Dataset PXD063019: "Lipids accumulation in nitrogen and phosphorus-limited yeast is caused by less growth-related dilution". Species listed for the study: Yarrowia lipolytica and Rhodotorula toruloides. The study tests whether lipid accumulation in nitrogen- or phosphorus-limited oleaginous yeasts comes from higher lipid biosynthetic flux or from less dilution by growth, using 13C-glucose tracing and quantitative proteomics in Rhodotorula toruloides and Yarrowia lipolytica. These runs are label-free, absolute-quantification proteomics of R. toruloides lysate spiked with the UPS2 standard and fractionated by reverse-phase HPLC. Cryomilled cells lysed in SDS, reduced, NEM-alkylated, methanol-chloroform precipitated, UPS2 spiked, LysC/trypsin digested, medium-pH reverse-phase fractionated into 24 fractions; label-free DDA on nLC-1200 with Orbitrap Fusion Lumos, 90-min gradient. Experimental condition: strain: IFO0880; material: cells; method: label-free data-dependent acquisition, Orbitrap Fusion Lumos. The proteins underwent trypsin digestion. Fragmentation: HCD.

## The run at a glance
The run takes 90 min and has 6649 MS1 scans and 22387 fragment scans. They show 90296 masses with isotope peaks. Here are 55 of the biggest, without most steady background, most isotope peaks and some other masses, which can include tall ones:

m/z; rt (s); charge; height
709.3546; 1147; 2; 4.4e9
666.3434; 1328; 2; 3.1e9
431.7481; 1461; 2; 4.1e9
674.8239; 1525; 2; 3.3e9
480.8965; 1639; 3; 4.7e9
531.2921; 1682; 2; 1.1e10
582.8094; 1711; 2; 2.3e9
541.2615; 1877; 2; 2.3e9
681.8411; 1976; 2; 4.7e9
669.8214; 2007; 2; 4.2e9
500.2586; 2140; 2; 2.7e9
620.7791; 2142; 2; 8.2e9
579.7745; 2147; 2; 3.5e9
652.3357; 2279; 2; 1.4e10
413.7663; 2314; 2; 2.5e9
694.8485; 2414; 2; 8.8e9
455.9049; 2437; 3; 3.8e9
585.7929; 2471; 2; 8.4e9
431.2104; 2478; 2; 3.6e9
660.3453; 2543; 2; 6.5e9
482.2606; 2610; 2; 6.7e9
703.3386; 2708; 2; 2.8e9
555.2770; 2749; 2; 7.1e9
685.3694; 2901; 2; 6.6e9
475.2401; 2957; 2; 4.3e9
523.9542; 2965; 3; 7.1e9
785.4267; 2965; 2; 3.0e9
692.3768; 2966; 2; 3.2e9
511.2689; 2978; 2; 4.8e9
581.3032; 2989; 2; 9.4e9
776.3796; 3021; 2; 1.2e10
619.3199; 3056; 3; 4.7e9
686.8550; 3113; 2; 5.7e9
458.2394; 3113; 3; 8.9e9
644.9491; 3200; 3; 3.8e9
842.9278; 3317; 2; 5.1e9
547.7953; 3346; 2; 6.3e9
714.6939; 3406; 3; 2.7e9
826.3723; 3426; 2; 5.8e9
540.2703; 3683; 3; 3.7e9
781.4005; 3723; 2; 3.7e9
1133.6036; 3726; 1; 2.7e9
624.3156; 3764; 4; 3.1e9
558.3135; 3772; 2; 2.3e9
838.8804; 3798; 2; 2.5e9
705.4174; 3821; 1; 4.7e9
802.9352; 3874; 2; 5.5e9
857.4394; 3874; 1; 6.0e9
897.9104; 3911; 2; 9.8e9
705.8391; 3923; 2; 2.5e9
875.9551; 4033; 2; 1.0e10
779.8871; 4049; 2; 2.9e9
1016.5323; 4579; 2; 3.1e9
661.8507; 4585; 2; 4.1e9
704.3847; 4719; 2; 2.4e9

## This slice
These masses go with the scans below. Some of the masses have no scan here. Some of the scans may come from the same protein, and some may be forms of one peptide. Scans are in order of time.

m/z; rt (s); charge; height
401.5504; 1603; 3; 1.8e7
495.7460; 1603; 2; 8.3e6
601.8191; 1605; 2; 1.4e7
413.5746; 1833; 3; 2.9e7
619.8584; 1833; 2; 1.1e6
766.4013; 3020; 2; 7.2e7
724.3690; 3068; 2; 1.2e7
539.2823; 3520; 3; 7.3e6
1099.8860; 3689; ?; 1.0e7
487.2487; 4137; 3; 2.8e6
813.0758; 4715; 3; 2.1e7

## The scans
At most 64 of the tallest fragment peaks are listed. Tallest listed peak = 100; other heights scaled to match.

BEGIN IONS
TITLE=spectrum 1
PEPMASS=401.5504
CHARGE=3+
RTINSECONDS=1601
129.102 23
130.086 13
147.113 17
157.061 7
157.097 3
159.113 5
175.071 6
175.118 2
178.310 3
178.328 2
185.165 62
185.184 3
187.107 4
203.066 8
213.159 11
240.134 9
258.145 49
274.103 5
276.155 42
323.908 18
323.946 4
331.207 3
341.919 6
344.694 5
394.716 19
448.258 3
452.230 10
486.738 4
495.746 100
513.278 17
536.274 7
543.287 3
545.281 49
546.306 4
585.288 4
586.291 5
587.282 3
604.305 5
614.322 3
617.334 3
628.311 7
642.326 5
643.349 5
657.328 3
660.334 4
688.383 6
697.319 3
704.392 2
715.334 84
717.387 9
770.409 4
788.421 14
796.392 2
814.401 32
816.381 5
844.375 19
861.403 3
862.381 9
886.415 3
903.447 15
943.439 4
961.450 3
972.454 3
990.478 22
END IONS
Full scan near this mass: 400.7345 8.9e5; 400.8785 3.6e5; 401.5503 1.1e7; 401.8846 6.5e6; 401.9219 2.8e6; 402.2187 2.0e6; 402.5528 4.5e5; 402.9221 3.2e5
Candidate peptides:
* IVSDALRGDEK (99%)
Assignments: 495.746 [y9++], 185.165 [a2+], 258.145 [y2-H2O+], 545.281 [y10++], 276.155 [y2+], 129.102 [y1-H2O+], 990.478 [y9+], 394.716 [y7++], 147.113 [y1+], 903.447 [y8+], 788.421 [y7+], 130.086 [y1-NH3+], 213.159 [b2+], 452.230 [y8++], 717.387 [y6+], 203.066 [internal SD], 536.274 [y10-H2O++], 175.071 [internal SD-CO], 274.103 [internal SDA], 604.305 [y5+], 586.291 [y5-H2O+], 159.113 [internal VS-CO], 486.738 [y9-H2O++], 770.409 [y7-H2O+], 187.107 [internal VS], 587.282 [y5-NH3+]

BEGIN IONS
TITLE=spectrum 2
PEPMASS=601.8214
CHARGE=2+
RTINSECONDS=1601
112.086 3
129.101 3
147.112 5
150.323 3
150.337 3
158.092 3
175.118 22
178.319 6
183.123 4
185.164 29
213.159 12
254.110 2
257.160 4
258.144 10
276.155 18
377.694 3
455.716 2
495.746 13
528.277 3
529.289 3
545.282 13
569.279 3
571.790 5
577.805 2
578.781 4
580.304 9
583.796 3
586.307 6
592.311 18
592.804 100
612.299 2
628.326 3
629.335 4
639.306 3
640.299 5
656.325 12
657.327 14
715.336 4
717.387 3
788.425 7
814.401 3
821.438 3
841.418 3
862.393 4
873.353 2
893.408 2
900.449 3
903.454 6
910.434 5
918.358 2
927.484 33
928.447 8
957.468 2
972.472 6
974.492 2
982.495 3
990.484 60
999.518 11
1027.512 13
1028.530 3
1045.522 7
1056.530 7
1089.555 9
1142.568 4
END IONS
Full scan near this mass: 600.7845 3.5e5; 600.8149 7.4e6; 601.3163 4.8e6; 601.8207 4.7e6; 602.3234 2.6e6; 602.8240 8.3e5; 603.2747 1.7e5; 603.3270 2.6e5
The same neutral mass as scan 1, at another charge and at about the same time. The peaks in common include scan 1's y1+, y2+, y6+, y7+, y8+, y9+, y9++ and y10++.
Candidate peptides:
* IVSDALRGDEK (99%)
Assignments: 990.484 [y9+], 927.484 [b9+], 185.164 [a2+], 276.155 [y2+], 545.282 [y10++], 495.746 [y9++], 213.159 [b2+], 258.144 [y2-H2O+], 1089.555 [y10+], 788.425 [y7+], 1056.530 [b10+], 972.472 [y9-H2O+], 903.454 [y8+], 147.112 [y1+], 129.101 [y1-H2O+], 112.086 [immonium R-NH3], 1028.530 [a10+], 717.387 [y6+]

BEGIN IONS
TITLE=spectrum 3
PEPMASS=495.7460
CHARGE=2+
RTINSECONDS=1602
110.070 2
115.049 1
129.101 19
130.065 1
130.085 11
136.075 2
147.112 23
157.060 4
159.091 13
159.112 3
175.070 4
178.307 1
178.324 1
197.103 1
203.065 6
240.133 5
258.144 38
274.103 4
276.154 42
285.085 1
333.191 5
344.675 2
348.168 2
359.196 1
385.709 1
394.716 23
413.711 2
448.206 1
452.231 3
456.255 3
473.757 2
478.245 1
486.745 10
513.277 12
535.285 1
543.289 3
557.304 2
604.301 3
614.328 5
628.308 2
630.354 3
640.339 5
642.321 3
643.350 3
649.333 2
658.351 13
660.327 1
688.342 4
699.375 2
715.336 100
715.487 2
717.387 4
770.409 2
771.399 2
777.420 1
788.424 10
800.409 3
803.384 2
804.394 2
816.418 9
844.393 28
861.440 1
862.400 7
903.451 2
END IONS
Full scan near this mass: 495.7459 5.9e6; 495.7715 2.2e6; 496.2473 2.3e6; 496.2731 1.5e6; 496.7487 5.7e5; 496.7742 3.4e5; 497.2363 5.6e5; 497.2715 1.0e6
Against scan 2, this peptide measures about 212.15 Da lighter. Shared peaks include scan 2's y1+, y2+, y6+, y7+ and y8+. Shifted by that mass: scan 2's b9+ to 715.336 (b7+ here), b10+ to 844.393 (b8+ here).
Candidate peptides:
* SDALRGDEK (99%)
Assignments: 715.336 [b7+], 276.154 [y2+], 258.144 [y2-H2O+], 844.393 [b8+], 147.112 [y1+], 394.716 [y7++], 129.101 [y1-H2O+], 130.085 [y1-NH3+], 788.424 [y7+], 486.745 [precursor-H2O++], 203.065 [b2+], 717.387 [y6+], 175.070 [a2+], 274.103 [b3+], 452.231 [y8++], 456.255 [internal DALR], 604.301 [y5+], 543.289 [b5+], 770.409 [y7-H2O+], 771.399 [y7-NH3+], 903.451 [y8+], 699.375 [y6-H2O+], 448.206 [y4+], 385.709 [y7-H2O++], 359.196 [y6++]

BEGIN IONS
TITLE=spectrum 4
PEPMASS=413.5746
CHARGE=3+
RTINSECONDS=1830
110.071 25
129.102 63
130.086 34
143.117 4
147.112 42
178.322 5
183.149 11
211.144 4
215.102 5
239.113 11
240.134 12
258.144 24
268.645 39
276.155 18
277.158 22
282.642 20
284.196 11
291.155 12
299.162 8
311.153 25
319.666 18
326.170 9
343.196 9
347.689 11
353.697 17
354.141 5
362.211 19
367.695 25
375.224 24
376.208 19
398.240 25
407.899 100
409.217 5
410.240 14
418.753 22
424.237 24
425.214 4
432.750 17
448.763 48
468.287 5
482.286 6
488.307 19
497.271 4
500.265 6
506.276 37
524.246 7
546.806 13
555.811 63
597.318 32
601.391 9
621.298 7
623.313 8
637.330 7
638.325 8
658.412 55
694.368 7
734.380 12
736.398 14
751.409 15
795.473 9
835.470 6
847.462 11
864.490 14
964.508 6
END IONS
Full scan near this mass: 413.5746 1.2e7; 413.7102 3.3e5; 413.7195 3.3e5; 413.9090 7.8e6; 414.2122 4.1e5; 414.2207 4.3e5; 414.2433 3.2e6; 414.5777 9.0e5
Candidate peptides:
* KVDTHGLIVEK (99%)
Assignments: 407.899 [precursor-NH3+++], 555.811 [y10++], 129.102 [y1-H2O+], 658.412 [y6+], 448.763 [y8++], 147.112 [y1+], 506.276 [y9++], 130.086 [y1-NH3+], 367.695 [b7-NH3++], 311.153 [b6-NH3++], 110.071 [immonium H], 398.240 [y7++], 375.224 [y3+], 258.144 [y2-H2O+], 424.237 [b8-NH3++], 282.642 [b5-NH3++], 376.208 [b7++], 488.307 [y4+], 276.155 [y2+], 319.666 [b6++], 432.750 [b8++], 751.409 [b7+], 864.490 [b8+], 546.806 [b10++], 291.155 [b5++], 734.380 [b7-NH3+], 847.462 [b8-NH3+], 284.196 [internal GLI], 239.113 [internal TH], 343.196 [b3+], 795.473 [y7+], 326.170 [b3-NH3+], 601.391 [y5+], 638.325 [b6+], 621.298 [b6-NH3+], 482.286 [b9++], 409.217 [internal THGL], 215.102 [internal VD], 354.141 [internal DTH], 497.271 [y9-H2O++], 211.144 [b2-NH3+]

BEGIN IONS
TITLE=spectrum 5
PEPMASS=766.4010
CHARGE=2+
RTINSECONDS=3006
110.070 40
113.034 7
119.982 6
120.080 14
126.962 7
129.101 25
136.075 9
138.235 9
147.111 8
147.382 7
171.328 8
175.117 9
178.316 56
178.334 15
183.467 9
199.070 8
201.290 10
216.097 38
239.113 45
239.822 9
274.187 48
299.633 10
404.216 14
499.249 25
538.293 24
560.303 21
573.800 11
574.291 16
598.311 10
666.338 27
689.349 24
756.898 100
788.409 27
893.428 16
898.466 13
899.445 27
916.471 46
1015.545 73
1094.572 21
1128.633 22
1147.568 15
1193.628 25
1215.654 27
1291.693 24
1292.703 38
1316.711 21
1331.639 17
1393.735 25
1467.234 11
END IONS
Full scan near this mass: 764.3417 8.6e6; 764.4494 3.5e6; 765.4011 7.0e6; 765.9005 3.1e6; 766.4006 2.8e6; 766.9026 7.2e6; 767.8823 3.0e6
Candidate peptides:
* TNTSLVQVEGVADAK (99%)
Assignments: 1015.545 [y10+], 916.471 [y9+], 216.097 [b2+], 1215.654 [y12+], 899.445 [y9-NH3+], 788.409 [y8+], 499.249 [b5-H2O+], 129.101 [y1-H2O+], 689.349 [y7+], 1128.633 [y11+], 1316.711 [y13+], 560.303 [y6+], 404.216 [y4+], 898.466 [y9-H2O+], 598.311 [b6-H2O+], 199.070 [b2-NH3+], 147.111 [y1+]

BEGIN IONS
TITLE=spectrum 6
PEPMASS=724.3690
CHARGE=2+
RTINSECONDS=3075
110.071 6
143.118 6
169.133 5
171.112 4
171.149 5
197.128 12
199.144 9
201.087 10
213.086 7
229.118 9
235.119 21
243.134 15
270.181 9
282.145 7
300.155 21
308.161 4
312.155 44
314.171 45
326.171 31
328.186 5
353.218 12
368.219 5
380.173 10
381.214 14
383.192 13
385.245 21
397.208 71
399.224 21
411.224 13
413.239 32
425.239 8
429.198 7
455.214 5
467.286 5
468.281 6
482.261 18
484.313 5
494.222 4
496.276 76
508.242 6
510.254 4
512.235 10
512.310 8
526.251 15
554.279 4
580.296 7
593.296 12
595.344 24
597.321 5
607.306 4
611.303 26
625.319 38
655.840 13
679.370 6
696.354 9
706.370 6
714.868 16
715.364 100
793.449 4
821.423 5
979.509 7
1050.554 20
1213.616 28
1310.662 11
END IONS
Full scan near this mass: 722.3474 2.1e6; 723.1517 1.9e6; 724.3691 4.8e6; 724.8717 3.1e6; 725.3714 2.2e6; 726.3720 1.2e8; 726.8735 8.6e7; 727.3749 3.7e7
Candidate peptides:
* HPYAGEVFTLGTR (99%)
Assignments: 715.364 [precursor-H2O++], 1213.616 [y11+], 235.119 [b2+], 1050.554 [y10+], 526.251 [b5+], 655.840 [y12++], 1310.662 [y12+], 380.173 [b3-H2O+], 979.509 [y9+], 110.071 [immonium H], 607.306 [y11++], 793.449 [y7+]

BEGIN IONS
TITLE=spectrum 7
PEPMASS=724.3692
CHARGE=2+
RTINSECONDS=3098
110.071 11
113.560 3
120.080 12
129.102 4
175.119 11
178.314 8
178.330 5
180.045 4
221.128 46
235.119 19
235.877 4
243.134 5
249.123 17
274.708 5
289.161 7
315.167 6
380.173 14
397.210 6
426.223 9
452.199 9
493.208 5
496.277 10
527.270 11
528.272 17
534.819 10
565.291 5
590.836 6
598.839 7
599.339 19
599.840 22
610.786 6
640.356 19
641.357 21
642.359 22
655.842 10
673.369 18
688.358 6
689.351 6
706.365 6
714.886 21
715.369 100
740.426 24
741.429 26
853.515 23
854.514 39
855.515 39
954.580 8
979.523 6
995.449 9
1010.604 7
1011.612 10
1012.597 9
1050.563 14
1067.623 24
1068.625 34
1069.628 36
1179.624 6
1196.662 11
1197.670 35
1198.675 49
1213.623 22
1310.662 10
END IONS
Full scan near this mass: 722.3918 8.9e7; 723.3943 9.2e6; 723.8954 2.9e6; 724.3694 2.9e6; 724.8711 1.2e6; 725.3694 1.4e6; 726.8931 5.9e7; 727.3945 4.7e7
Same precursor as scan 6 and at about the same time. Recurring here: scan 6's b2+, y9+, y10+, y11+, y12+ and y12++.
Candidate peptides:
* HPYAGEVFTLGTR (90%)
Assignments: 715.369 [precursor-H2O++], 1213.623 [y11+], 235.119 [b2+], 1050.563 [y10+], 380.173 [b3-H2O+], 120.080 [immonium F], 175.119 [y1+], 110.071 [immonium H], 655.842 [y12++], 1310.662 [y12+], 979.523 [y9+]

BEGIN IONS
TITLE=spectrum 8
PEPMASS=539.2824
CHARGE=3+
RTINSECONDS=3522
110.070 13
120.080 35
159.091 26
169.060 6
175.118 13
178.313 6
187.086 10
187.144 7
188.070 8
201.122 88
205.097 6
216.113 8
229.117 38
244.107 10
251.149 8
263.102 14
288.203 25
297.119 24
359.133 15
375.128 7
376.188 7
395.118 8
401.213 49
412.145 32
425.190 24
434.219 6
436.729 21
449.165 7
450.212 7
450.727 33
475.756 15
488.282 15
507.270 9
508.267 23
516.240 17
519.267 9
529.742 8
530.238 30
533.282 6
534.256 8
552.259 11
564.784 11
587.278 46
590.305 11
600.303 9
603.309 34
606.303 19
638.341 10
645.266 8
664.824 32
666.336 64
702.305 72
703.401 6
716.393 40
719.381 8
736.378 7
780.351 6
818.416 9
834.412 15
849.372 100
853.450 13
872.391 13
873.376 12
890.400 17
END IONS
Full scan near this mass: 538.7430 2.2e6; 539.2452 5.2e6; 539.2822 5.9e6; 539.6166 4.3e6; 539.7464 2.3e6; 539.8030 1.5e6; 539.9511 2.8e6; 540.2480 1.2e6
Candidate peptides:
* RQFSFPHLDAEIR (99%)
Assignments: 666.336 [b5+], 716.393 [y6+], 120.080 [immonium F], 603.309 [y5+], 450.727 [b7++], 664.824 [b11++], 288.203 [y2+], 475.756 [y8++], 488.282 [y4+], 110.070 [immonium H], 175.118 [y1+], 853.450 [y7+], 564.784 [b9++], 638.341 [a5+], 507.270 [b8++], 600.303 [b10++], 519.267 [b4+], 533.282 [precursor-H2O+++]
Probably co-isolated: DLFDADPER (2+, m/z 539.25): 229.117 [b2+], 376.188 [b3+], 401.213 [y3+], 516.240 [y4+], 587.278 [y5+], 702.305 [y6+], 849.372 [y7+]

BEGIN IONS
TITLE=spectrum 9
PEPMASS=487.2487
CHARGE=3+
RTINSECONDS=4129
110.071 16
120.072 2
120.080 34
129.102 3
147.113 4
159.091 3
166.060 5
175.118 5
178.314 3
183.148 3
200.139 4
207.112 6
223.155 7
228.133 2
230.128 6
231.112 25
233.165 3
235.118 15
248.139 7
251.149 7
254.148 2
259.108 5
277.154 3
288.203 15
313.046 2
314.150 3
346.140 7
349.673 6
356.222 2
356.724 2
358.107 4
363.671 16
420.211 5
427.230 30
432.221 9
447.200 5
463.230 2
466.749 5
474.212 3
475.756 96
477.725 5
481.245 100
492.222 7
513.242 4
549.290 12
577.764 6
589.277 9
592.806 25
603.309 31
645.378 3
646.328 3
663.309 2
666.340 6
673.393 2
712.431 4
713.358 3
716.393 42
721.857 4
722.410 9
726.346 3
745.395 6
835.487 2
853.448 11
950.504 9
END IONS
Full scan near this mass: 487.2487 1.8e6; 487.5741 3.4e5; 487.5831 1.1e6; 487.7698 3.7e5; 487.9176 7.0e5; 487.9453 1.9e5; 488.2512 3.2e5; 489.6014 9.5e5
Relative to scan 8, the neutral mass is about 156.10 Da lighter. Recurring here: scan 8's y1+, y2+, y5+, y6+, y7+ and y8++.
Candidate peptides:
* QFSFPHLDAEIR (99%)
Assignments: 481.245 [precursor-H2O+++], 475.756 [y8++], 716.393 [y6+], 120.080 [immonium F], 603.309 [y5+], 427.230 [y7++], 592.806 [y10++], 110.071 [immonium H], 363.671 [b6-H2O++], 288.203 [y2+], 235.118 [internal PH], 549.290 [y9++], 853.448 [y7+], 589.277 [b5-H2O+], 950.504 [y8+], 248.139 [a2+], 223.155 [internal HL-CO], 251.149 [internal HL], 492.222 [b4-H2O+], 346.140 [b3-NH3+], 666.340 [y11++], 577.764 [b10-H2O++], 259.108 [b2-NH3+], 420.211 [b7-H2O++], 175.118 [y1+], 466.749 [y8-H2O++], 477.725 [b8-H2O++], 513.242 [b9-H2O++], 663.309 [internal PHLDAE], 463.230 [internal PHLD]

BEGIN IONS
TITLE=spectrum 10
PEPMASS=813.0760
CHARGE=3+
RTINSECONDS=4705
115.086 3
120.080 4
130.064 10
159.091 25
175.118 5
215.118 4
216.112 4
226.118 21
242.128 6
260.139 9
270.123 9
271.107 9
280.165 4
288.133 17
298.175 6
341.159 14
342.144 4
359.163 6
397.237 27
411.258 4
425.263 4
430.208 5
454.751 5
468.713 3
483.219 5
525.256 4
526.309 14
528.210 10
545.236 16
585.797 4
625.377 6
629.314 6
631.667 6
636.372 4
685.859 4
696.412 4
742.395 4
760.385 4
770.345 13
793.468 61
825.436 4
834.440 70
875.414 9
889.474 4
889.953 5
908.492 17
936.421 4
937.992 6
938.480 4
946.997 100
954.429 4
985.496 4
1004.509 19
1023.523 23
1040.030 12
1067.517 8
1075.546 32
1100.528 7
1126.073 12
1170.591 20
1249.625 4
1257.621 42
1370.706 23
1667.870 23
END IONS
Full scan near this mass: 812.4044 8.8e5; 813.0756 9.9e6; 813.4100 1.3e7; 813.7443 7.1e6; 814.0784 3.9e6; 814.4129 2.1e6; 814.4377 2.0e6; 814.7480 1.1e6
Candidate peptides:
* WTAADPQPSILSFDDPAVTHLR (99%)
Assignments: 946.997 [y17++], 834.440 [y15++], 793.468 [y7+], 1257.621 [y11+], 1075.546 [y20++], 397.237 [y7++], 159.091 [immonium W], 1023.523 [y9+], 1667.870 [y15+], 1370.706 [y12+], 226.118 [internal PQ], 1170.591 [y10+], 1004.509 [y18++], 288.133 [b2+], 908.492 [y8+], 545.236 [b5+], 341.159 [b3-H2O+], 526.309 [y4+], 770.345 [b7+], 1126.073 [y21++], 1040.030 [y19++], 260.139 [a2+], 270.123 [b2-H2O+], 1067.517 [b10+], 629.314 [y11++], 298.175 [internal PSI], 625.377 [y5+], 937.992 [y17-H2O++], 175.118 [y1+], 430.208 [b4+], 454.751 [y8++], 889.953 [y16-NH3++], 936.421 [b9-H2O+], 120.080 [immonium F], 696.412 [y6+], 825.436 [y15-H2O++], 425.263 [y3+], 954.429 [b9+], 411.258 [internal PSIL], 685.859 [y12++], 280.165 [internal PSI-H2O], 742.395 [y13++], 636.372 [internal PQPSIL], 585.797 [y10++], 889.474 [y16-H2O++], 938.480 [y17-NH3++], 1249.625 [b12-H2O+]

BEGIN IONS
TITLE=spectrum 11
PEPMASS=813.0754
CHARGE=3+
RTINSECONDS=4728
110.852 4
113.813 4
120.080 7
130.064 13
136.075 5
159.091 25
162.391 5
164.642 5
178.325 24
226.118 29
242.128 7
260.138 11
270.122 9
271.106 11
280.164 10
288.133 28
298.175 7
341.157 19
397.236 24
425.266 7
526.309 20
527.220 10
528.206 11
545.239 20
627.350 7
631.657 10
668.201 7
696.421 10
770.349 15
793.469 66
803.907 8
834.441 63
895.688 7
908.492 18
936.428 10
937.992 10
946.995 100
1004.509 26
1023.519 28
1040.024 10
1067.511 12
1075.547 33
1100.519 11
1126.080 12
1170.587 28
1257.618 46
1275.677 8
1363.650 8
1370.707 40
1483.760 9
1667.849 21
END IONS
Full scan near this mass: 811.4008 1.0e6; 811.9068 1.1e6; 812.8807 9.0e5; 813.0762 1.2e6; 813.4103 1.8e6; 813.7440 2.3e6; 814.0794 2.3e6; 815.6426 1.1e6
Same precursor as scan 10 and at about the same time. Shared peaks include that scan's y11+, y12+, y15++, y17++, y18++, y19++, y20++ and y21++.
Candidate peptides:
* WTAADPQPSILSFDDPAVTHLR (99%)
Assignments: 946.995 [y17++], 793.469 [y7+], 834.441 [y15++], 1257.618 [y11+], 1370.707 [y12+], 1075.547 [y20++], 226.118 [internal PQ], 1170.587 [y10+], 1023.519 [y9+], 288.133 [b2+], 1004.509 [y18++], 159.091 [immonium W], 397.236 [y7++], 545.239 [b5+], 526.309 [y4+], 341.157 [b3-H2O+], 908.492 [y8+], 770.349 [b7+], 1067.511 [b10+], 1126.080 [y21++], 260.138 [a2+], 1040.024 [y19++], 936.428 [b9-H2O+], 527.220 [b5-H2O+], 696.421 [y6+], 937.992 [y17-H2O++], 280.164 [internal PSI-H2O], 270.122 [b2-H2O+], 425.266 [y3+], 120.080 [immonium F], 298.175 [internal PSI]

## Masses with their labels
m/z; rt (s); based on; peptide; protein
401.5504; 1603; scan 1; IVSDALRGDEK; Trafficking protein particle complex subunit BET3 (A0A061AG75)
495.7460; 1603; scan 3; SDALRGDEK; Trafficking protein particle complex subunit BET3 (A0A061AG75)
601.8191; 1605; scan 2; IVSDALRGDEK; Trafficking protein particle complex subunit BET3 (A0A061AG75)
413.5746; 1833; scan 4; KVDTHGLIVEK; hydroxymethylbilane synthase (A0A0K3CFZ1)
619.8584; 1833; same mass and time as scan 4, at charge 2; KVDTHGLIVEK; hydroxymethylbilane synthase (A0A0K3CFZ1)
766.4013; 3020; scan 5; TNTSLVQVEGVADAK; 60S ribosomal protein l33 (A0A511KE95)
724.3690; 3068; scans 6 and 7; HPYAGEVFTLGTR; hydroxymethylbilane synthase (A0A0K3CFZ1)
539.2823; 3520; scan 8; RQFSFPHLDAEIR; RHTO0S05e01860g1_1 (A0A061AY69)
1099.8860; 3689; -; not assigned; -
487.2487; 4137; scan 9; QFSFPHLDAEIR; RHTO0S05e01860g1_1 (A0A061AY69)
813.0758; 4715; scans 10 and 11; WTAADPQPSILSFDDPAVTHLR; 1-phosphatidylinositol 4-kinase (A0A0K3CFU3)

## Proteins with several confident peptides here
- Scans 1, 2 and 3: 2 peptides of Trafficking protein particle complex subunit BET3 (RHTO0S_02e03972g, A0A061AG75). These scans cover residues 170-180 of its 200 residues.
- Scans 4, 6 and 7: 2 peptides of hydroxymethylbilane synthase (FGENESH: predicted gene_6.213, A0A0K3CFZ1). These scans cover residues 45-57 and 323-333 of its 566 residues.
- Scans 8 and 9: 2 peptides of RHTO0S05e01860g1_1 (RHTO0S_05e01860g, A0A061AY69). These scans cover residues 116-128 of its 402 residues.